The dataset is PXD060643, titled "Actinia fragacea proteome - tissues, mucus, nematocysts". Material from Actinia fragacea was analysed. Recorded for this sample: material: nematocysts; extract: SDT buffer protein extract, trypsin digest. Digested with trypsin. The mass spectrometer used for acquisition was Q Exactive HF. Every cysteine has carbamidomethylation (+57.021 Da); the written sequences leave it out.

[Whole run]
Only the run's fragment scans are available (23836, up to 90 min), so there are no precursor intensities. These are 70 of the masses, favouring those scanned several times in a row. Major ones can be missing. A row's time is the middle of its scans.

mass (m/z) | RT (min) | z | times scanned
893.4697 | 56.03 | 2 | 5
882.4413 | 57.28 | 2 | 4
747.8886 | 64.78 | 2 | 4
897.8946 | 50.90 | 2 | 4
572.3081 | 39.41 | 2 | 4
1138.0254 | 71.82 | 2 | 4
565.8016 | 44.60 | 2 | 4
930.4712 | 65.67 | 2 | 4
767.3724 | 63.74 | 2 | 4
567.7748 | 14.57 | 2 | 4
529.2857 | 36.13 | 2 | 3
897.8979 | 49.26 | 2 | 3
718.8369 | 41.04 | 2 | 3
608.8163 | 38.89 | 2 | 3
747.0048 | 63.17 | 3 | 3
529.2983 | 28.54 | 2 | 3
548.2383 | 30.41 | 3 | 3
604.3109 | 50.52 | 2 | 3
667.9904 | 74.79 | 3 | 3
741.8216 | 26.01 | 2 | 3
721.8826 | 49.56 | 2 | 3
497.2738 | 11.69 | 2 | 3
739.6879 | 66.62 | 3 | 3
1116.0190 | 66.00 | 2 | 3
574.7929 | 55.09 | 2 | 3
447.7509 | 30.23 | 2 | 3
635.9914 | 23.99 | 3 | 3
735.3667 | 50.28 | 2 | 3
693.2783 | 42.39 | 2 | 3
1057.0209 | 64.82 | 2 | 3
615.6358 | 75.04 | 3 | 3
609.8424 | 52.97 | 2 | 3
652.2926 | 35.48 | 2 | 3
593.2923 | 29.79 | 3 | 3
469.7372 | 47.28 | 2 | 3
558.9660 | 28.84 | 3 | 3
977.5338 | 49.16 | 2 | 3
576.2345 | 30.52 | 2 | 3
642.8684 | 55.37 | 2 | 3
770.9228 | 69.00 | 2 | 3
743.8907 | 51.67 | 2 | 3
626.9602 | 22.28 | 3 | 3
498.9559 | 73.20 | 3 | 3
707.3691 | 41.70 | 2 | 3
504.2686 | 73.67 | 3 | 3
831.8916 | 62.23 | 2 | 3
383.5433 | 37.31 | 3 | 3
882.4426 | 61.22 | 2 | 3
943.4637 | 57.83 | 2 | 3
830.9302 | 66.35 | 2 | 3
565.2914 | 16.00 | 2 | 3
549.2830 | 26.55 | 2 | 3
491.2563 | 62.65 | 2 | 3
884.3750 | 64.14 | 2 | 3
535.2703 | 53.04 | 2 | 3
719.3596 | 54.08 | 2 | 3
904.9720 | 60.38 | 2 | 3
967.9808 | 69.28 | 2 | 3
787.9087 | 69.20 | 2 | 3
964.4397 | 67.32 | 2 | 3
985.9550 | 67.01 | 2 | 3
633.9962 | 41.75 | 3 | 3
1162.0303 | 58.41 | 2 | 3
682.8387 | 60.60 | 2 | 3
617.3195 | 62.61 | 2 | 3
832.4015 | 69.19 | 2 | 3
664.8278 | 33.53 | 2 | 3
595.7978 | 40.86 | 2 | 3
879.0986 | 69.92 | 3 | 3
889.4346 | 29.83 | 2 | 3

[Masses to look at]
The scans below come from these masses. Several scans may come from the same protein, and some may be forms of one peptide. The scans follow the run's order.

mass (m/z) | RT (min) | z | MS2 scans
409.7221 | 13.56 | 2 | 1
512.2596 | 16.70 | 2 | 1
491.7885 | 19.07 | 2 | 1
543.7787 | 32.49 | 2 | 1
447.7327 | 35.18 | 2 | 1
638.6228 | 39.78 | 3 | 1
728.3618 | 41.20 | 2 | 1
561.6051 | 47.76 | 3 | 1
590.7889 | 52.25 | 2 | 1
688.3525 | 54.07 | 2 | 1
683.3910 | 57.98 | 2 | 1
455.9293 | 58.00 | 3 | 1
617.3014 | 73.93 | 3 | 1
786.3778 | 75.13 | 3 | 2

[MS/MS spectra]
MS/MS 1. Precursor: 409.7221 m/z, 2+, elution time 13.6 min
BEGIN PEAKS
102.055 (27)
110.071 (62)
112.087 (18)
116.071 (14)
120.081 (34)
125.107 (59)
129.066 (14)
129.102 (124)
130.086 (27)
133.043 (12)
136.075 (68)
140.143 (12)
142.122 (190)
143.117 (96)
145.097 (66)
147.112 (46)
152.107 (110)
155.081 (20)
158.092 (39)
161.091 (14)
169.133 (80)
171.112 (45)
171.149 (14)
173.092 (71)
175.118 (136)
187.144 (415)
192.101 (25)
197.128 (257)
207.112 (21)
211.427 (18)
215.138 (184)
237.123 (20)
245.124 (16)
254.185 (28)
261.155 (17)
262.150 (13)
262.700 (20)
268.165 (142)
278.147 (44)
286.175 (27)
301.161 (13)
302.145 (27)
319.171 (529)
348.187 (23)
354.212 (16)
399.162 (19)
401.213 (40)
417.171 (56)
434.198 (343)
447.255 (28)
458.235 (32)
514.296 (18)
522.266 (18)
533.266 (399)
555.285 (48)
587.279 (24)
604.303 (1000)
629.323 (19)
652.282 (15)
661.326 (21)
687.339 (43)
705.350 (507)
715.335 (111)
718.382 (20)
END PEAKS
Top hit: LTAVDGSR - 99%
Labelled peaks:
immonium R-NH3: 112.087
internal-AV-CO: 143.117
internal-TA-CO: 145.097
internal-TA-H2O: 155.081
y1-NH3+: 158.092
internal-AV: 171.112
internal-TA: 173.092
y1+: 175.118
a2+: 187.144
b2-H2O+: 197.128
b2+: 215.138
y2-NH3+: 245.124
y2+: 262.150
b3-H2O+: 268.165
b3+: 286.175
y3-H2O+: 301.161
y3-NH3+: 302.145
y3+: 319.171
y4-NH3+: 417.171
y4+: 434.198
y5+: 533.266
y6-NH3+: 587.279
y6+: 604.303
y7-H2O+: 687.339
y7+: 705.350

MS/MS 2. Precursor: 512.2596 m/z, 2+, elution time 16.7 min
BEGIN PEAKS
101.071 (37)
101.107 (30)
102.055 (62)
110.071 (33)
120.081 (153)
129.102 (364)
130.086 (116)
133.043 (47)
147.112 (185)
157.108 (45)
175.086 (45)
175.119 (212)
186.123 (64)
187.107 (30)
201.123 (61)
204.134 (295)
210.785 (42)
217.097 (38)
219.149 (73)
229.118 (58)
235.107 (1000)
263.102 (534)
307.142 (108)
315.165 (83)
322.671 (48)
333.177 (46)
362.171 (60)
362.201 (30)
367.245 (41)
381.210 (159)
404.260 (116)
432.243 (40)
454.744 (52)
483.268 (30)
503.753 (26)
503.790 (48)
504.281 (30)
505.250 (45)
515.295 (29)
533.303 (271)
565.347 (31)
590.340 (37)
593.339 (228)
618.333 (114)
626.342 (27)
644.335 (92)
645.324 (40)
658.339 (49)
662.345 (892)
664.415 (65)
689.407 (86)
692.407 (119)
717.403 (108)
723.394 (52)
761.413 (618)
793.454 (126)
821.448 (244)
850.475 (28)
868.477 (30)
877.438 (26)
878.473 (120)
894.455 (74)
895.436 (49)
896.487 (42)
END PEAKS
Top hit: DFVEETKR - 99%
Labelled peaks:
immonium K: 101.107
immonium E: 102.055
immonium F: 120.081
y1-H2O+: 157.108
y1+: 175.119
internal-VE-CO: 201.123
internal-VE: 229.118
a2+: 235.107
b2+: 263.102
y5-H2O++: 322.671
b3+: 362.171
y6++: 381.210
y3+: 404.260
y7++: 454.744
y4-H2O+: 515.295
y4+: 533.303
y5-H2O+: 644.335
y5-NH3+: 645.324
y5+: 662.345
y6+: 761.413
Another precursor seems to contribute: RPLPEVEGK/2 at m/z 512.79, with y1+ 147.112, y2+ 204.134, y3+ 333.177, b3+ 367.245, y4+ 432.243, b5+ 593.339, y6+ 658.339, b6+ 692.407, b7+ 821.448, y8+ 868.477, b8+ 878.473

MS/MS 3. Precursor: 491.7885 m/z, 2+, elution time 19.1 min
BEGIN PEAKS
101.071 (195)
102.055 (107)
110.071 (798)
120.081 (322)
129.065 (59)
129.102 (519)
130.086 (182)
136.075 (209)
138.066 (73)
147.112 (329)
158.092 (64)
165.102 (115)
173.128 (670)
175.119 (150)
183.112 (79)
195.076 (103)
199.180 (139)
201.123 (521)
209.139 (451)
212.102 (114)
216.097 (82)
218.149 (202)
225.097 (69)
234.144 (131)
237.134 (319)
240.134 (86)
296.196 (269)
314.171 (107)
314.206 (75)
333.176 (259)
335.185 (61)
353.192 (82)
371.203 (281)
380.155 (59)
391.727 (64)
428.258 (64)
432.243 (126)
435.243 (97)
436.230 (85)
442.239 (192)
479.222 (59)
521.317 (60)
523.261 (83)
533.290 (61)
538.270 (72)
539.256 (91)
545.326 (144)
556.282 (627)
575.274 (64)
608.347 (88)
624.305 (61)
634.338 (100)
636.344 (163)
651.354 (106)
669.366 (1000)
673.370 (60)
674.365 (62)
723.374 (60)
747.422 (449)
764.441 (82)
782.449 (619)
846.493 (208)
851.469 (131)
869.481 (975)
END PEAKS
Top hit: ISIINAHSK - 99%
Labelled peaks:
immonium H: 110.071
y1-H2O+: 129.102
y1-NH3+: 130.086
y1+: 147.112
a2+: 173.128
b2-H2O+: 183.112
b2+: 201.123
internal-HS: 225.097
y2+: 234.144
b3-H2O+: 296.196
b3+: 314.206
y6++: 335.185
y3-H2O+: 353.192
y3+: 371.203
y7++: 391.727
y8++: 435.243
internal-INAH: 436.230
y4+: 442.239
y5-H2O+: 538.270
y5-NH3+: 539.256
y5+: 556.282
y6-H2O+: 651.354
y6+: 669.366
y7-H2O+: 764.441
y7+: 782.449
y8-H2O+: 851.469
y8+: 869.481
Another precursor seems to contribute: HVLTSLGEK/2 at m/z 492.28, with b2+ 237.134, y3+ 333.176, y5+ 533.290, y6+ 634.338, y7+ 747.422, y8+ 846.493

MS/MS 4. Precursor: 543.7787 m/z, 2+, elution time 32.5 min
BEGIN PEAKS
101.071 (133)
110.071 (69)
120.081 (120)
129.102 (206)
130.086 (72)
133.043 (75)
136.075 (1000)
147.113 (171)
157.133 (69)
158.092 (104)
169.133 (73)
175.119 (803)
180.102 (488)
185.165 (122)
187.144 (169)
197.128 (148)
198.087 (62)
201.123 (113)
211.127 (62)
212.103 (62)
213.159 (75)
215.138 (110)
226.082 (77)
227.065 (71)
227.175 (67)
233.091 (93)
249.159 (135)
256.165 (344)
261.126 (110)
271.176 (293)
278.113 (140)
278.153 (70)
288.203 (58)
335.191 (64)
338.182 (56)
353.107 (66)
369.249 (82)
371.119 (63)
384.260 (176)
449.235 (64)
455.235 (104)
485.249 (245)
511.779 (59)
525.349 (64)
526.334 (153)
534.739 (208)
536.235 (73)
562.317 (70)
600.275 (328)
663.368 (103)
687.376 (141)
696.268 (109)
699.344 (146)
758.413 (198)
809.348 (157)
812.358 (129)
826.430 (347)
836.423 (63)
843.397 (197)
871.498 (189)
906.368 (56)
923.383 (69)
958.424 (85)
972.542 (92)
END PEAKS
Top hit: LM(ox)YTLNTSK - 95%
Labelled peaks:
y1-H2O+: 129.102
y1-NH3+: 130.086
immonium Y: 136.075
y1+: 147.113
b2-CH4SO+: 197.128
b2+: 261.126
y3+: 335.191
y4+: 449.235
parent-CH4SO++: 511.779
y5+: 562.317
y6+: 663.368
y7+: 826.430

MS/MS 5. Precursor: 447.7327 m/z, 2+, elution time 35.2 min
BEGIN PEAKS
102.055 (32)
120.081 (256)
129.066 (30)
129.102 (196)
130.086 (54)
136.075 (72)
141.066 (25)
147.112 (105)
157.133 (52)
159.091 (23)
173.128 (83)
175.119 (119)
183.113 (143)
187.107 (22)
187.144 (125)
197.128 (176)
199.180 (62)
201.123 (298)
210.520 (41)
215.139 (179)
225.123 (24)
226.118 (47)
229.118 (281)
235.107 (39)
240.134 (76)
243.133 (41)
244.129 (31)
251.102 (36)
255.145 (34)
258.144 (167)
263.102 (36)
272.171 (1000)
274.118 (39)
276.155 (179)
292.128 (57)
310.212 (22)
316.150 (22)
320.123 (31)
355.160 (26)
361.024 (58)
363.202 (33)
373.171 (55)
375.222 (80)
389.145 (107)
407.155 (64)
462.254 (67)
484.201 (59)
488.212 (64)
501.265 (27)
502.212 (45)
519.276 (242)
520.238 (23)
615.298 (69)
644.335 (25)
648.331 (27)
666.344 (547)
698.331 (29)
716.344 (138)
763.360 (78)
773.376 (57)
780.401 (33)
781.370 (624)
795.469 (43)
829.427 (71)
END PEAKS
Top hit: IDFGSVEK - 99%
Labelled peaks:
immonium E: 102.055
immonium F: 120.081
y1-H2O+: 129.102
y1-NH3+: 130.086
y1+: 147.112
internal-SV: 187.107
a2+: 201.123
internal-GSV-H2O: 226.118
b2+: 229.118
internal-DF-CO: 235.107
internal-GSV: 244.129
y2-H2O+: 258.144
internal-DF: 263.102
internal-FGS-H2O: 274.118
y2+: 276.155
internal-FGS: 292.128
internal-SVE: 316.150
internal-DFG: 320.123
internal-GSVE: 373.171
y3+: 375.222
internal-DFGS: 407.155
y4+: 462.254
y5-H2O+: 501.265
y5+: 519.276
b5+: 520.238
y6-H2O+: 648.331
y6+: 666.344
y7-H2O+: 763.360
y7+: 781.370

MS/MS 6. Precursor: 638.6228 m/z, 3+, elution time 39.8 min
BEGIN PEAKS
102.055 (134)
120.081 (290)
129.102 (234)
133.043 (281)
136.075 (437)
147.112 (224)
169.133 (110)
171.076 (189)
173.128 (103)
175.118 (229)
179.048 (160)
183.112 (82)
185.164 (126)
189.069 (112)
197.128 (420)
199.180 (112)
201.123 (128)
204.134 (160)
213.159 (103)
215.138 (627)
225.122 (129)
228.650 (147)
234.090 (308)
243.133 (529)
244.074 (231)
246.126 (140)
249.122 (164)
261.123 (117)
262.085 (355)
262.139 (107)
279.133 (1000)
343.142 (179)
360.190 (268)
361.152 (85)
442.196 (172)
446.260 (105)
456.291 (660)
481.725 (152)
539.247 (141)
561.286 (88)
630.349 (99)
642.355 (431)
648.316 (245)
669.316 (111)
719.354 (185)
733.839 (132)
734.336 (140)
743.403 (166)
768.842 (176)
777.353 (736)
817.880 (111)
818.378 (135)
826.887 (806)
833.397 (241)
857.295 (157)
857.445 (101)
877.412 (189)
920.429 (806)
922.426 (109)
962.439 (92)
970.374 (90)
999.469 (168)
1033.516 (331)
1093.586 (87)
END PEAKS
Top hit: CTVSEEELSNTGEPIAR, carrying a sodium ion in place of a proton (+21.982 Da) at an undetermined site - 90%
Labelled peaks:
immonium E: 102.055
a1+: 133.043
y1+: 175.118
y4++: 228.650
a2+: 234.090
b2-H2O+: 244.074
b2+: 262.085
b3-H2O+: 343.142
b3+: 361.152
y4+: 456.291
y6+: 642.355
y12++: 669.316
y13++: 733.839
y13++ isotope: 734.336
y7+: 743.403
y14-NH3++: 768.842
y14++: 777.353
y15-H2O++: 817.880
y15-NH3++: 818.378
y15++: 826.887
b7+: 857.295
y8+: 857.445
y16++: 877.412
b8+: 970.374

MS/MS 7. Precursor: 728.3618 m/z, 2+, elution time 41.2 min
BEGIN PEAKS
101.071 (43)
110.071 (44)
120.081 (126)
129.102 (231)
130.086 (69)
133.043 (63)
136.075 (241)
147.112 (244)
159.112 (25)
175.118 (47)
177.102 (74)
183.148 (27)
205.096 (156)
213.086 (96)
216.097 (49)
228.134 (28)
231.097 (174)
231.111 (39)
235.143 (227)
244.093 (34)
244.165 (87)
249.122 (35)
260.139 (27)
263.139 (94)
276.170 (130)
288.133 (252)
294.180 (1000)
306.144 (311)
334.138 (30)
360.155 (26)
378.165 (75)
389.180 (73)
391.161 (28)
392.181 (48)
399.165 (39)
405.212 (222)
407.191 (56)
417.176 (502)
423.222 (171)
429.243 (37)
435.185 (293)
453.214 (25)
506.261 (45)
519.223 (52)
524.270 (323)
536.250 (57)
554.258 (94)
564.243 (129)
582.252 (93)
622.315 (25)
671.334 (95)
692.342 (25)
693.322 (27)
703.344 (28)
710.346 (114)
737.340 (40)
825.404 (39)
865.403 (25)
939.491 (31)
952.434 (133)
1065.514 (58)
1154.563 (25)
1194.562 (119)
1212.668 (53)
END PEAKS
Top hit: unknown

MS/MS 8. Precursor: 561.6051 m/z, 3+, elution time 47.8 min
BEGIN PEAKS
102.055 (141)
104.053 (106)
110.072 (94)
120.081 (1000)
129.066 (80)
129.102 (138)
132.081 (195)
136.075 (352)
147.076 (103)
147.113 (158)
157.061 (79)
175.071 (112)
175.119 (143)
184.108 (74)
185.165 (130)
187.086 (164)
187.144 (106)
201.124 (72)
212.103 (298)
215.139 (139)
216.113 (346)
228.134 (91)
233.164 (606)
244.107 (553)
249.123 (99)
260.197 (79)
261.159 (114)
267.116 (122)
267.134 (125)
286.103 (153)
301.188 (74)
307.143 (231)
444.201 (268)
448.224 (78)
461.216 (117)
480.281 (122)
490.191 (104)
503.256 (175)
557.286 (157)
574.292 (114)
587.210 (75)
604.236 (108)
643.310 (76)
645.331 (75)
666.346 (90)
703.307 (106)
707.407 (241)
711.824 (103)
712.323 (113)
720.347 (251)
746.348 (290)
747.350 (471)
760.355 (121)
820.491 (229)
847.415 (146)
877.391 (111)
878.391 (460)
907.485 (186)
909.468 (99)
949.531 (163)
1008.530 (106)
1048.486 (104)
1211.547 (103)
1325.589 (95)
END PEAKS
Top hit: FLPNYDNVYLHCK - 99%
Labelled peaks:
immonium H: 110.072
immonium F: 120.081
y1-H2O+: 129.102
immonium Y: 136.075
y1+: 147.113
a2+: 233.164
b2+: 261.159
y2+: 307.143
y3+: 444.201
internal-PNYD: 490.191
y4+: 557.286
internal-PNYDN: 604.236
y11-NH3++: 703.307
y11++: 711.824
y11++ isotope: 712.323
y5+: 720.347
y8+: 1048.486
y9+: 1211.547
y10+: 1325.589

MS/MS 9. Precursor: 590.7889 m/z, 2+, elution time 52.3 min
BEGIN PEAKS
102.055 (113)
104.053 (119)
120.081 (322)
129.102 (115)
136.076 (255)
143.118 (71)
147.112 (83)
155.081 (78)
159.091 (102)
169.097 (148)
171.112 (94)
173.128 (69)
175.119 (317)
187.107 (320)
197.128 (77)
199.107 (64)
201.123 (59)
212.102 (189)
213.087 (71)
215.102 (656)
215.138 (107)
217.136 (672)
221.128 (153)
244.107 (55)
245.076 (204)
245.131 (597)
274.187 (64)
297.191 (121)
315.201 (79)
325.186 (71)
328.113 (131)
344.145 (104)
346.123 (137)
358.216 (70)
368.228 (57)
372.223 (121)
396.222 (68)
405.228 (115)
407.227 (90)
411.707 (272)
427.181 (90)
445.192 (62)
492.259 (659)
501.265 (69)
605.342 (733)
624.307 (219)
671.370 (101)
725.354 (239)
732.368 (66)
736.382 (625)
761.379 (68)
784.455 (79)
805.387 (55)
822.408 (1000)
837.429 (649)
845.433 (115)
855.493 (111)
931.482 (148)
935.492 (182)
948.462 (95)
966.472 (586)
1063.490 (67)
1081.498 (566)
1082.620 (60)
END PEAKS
Top hit: VDETMLSMVR - 99%
Labelled peaks:
immonium E: 102.055
immonium M: 104.053
internal-LS-CO: 173.128
y1+: 175.119
a2+: 187.107
internal-LS: 201.123
b2+: 215.102
internal-ML-CO: 217.136
internal-DE: 245.076
internal-ML: 245.131
y2+: 274.187
internal-DET-H2O: 328.113
b3+: 344.145
internal-DET: 346.123
y3+: 405.228
b4-H2O+: 427.181
b4+: 445.192
y4+: 492.259
y5+: 605.342
y6+: 736.382
y7+: 837.429
y8-H2O+: 948.462
y8+: 966.472
y9-H2O+: 1063.490
y9+: 1081.498

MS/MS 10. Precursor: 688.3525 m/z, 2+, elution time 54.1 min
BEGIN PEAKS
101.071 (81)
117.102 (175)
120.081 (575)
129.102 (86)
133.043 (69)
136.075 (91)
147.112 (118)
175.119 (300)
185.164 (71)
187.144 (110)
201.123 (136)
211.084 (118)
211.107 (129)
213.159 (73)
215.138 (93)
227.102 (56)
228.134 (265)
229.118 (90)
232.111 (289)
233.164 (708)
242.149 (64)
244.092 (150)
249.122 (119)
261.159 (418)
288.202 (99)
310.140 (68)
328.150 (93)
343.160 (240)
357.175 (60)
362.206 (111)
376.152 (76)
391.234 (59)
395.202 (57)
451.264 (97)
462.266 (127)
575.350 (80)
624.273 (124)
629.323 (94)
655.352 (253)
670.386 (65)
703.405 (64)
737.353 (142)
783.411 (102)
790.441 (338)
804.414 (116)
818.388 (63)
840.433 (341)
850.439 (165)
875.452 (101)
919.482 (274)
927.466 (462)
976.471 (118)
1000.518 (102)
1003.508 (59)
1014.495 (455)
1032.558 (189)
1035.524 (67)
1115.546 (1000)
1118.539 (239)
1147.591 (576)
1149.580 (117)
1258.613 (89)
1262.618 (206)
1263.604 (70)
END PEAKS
Top hit: IFTSSGQGFYLR - 99%
Labelled peaks:
immonium Q: 101.071
immonium F: 120.081
immonium Y: 136.075
y1+: 175.119
a2+: 233.164
internal-FT: 249.122
b2+: 261.159
y2+: 288.202
b3+: 362.206
y3+: 451.264
y5+: 655.352
y6+: 783.411
y7+: 840.433
y8+: 927.466
y9+: 1014.495
y10+: 1115.546
y11+: 1262.618

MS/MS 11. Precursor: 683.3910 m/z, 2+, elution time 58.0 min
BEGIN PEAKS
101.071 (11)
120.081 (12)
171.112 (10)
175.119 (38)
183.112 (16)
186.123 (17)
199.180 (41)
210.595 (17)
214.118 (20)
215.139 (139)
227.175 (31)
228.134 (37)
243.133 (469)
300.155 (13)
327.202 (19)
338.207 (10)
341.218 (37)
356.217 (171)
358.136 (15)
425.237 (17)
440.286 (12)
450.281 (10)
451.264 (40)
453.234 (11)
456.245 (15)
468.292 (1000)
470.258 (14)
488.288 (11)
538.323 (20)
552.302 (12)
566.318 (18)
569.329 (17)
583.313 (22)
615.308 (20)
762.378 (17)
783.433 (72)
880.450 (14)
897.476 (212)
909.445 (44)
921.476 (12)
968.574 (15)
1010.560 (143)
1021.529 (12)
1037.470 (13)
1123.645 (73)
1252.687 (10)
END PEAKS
Top hit: IEILNVTDPPVR - 99%
Labelled peaks:
y1+: 175.119
internal-NV-CO: 186.123
internal-IL-CO: 199.180
internal-NV: 214.118
a2+: 215.139
internal-IL: 227.175
internal-LN: 228.134
b2+: 243.133
internal-LNV: 327.202
b3-H2O+: 338.207
internal-ILN: 341.218
b3+: 356.217
internal-ILNV: 440.286
y4-H2O+: 450.281
y4-NH3+: 451.264
y4+: 468.292
internal-EILN: 470.258
b5-NH3+: 566.318
y5+: 583.313
y7+: 783.433
y8-NH3+: 880.450
y8+: 897.476
y9+: 1010.560
y10+: 1123.645
y11+: 1252.687

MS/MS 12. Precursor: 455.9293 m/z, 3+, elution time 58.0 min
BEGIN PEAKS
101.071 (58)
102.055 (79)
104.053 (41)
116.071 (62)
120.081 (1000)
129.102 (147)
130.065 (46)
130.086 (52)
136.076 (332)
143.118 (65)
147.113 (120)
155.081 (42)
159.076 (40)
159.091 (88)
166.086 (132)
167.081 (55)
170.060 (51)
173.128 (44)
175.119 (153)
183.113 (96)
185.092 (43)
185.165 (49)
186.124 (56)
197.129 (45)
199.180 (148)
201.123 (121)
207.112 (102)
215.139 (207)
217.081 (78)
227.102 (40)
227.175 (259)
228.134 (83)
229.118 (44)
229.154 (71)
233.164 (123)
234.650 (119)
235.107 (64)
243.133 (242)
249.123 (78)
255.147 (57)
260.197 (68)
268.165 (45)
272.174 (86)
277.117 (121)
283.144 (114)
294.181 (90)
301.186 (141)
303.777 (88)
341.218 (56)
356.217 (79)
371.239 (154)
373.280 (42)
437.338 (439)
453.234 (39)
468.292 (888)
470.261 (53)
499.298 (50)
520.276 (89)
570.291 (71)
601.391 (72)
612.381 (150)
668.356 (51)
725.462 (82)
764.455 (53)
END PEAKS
Same neutral mass as scan 11, in a different charge state and at about the same time. Shared peaks include scan 11's b2+, b3+, y1+ and y4+.
Top hit: IEILNVTDPPVR - 90%
Labelled peaks:
immonium E: 102.055
y1+: 175.119
y3++: 186.124
a2+: 215.139
y4++: 234.650
b2+: 243.133
internal-PPV: 294.181
internal-ILN: 341.218
b3+: 356.217
y3+: 371.239
y4+: 468.292
internal-EILN: 470.261

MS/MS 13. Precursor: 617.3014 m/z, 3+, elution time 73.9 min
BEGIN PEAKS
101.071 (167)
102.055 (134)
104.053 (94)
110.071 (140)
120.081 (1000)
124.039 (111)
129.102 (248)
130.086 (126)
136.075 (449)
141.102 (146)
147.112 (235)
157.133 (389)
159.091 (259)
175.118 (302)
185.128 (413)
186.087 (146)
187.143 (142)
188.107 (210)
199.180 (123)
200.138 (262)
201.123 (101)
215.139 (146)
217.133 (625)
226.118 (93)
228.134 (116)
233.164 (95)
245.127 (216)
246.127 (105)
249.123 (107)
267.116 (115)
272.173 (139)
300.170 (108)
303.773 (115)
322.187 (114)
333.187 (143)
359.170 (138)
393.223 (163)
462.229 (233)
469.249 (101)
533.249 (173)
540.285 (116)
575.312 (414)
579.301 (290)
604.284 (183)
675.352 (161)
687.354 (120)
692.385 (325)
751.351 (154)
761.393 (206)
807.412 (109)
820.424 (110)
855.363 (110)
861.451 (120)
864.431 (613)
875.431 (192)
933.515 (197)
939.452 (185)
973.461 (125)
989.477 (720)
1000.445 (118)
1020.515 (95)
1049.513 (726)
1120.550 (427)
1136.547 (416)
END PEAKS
Top hit: VEWQDNTILFAGGM(ox)PR - 90%
Labelled peaks:
immonium Q: 101.071
immonium E: 102.055
immonium M: 104.053
immonium F: 120.081
immonium W: 159.091
y1+: 175.118
internal-AGG: 186.087
a2+: 201.123
y2+: 272.173
y5-CH4SO+: 469.249
y5+: 533.249
y6-CH4SO+: 540.285
y6+: 604.284
y7-CH4SO+: 687.354
y7+: 751.351
b7-H2O+: 855.363
y8+: 864.431

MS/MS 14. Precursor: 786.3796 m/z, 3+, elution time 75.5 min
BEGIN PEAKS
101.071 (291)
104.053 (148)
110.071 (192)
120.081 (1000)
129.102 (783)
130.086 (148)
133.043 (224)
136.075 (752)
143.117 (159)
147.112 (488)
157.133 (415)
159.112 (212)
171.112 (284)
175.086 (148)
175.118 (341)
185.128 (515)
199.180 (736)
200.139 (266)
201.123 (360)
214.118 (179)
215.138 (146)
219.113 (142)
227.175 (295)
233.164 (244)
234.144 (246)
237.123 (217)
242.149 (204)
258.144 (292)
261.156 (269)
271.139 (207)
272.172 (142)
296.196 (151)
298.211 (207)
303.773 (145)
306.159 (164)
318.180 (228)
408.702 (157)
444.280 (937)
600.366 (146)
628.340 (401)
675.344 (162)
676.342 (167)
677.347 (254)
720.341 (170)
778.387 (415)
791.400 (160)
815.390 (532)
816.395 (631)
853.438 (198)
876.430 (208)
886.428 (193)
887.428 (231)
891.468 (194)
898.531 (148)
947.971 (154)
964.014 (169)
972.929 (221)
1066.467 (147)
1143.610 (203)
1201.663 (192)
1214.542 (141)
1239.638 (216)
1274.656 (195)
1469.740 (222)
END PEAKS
Top hit: IISVCDDGEQNSIHLWEVNK isolated at M+1 - 75%
Labelled peaks:
immonium Q: 101.071
immonium H: 110.071
y1-H2O+: 129.102
y1-NH3+: 130.086
immonium C(cam): 133.043
y1+: 147.112
a2+: 199.180
b2+: 227.175
y2+: 261.156
b3-H2O+: 296.196
y5+: 675.344
y5+ isotope: 676.342
y10+: 1239.638

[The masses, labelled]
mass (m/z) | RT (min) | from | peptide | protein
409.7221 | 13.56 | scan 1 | LTAVDGSR | Lethal(2) giant larvae protein homolog 1-like isoform X1 (A0A6P8I5D4)
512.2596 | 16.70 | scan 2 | DFVEETKR | Uncharacterized protein LOC116307088 (A0A6P8J0U0)
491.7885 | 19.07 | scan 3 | ISIINAHSK | Lethal(2) giant larvae protein homolog 1-like isoform X1 (A0A6P8I5D4)
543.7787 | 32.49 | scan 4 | LM(ox)YTLNTSK | Lethal(2) giant larvae protein homolog 1-like isoform X1 (A0A6P8I5D4)
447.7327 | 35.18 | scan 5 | IDFGSVEK | Uncharacterized protein LOC116307088 (A0A6P8J0U0)
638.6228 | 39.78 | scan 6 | CTVSEEELSNTGEPIAR + a sodium ion in place of a proton (+21.982 Da) (site open) | Lethal(2) giant larvae protein homolog 1-like isoform X1 (A0A6P8I5D4)
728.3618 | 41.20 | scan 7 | unknown | -
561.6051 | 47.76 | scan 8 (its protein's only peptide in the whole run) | FLPNYDNVYLHCK | ZP domain-containing protein-like (A0A6P8IIX3) (rests on one peptide)
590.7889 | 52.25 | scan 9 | VDETMLSMVR | Lethal(2) giant larvae protein homolog 1-like isoform X1 (A0A6P8I5D4)
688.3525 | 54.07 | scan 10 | IFTSSGQGFYLR | Lethal(2) giant larvae protein homolog 1-like isoform X1 (A0A6P8I5D4)
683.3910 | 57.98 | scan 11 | IEILNVTDPPVR | Electron transfer flavoprotein subunit beta (A0A6P8HRF6)
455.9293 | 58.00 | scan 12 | IEILNVTDPPVR | Electron transfer flavoprotein subunit beta (A0A6P8HRF6)
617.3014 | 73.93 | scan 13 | VEWQDNTILFAGGM(ox)PR | Lethal(2) giant larvae protein homolog 1-like isoform X1 (A0A6P8I5D4)
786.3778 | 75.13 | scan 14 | IISVCDDGEQNSIHLWEVNK isolated at M+1 (uncertain) | Lethal(2) giant larvae protein homolog 1-like isoform X1 (A0A6P8I5D4), if the peptide is right

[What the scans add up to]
- Scans 1, 3, 4, 6, 9, 10 and 13: 7 peptides of Lethal(2) giant larvae protein homolog 1-like isoform X1 (LOC116296285, A0A6P8I5D4, Actinia tenebrosa). These scans cover residues 283-298, 452-460, 620-636, 693-702, 820-827, 831-839 and 888-899 of its 1192 residues. Scan 14 may belong here too.
- Scans 2 and 5: 2 peptides of Uncharacterized protein LOC116307088 (LOC116307088, A0A6P8J0U0, Actinia tenebrosa). These scans cover residues 226-233 and 321-328 of its 354 residues.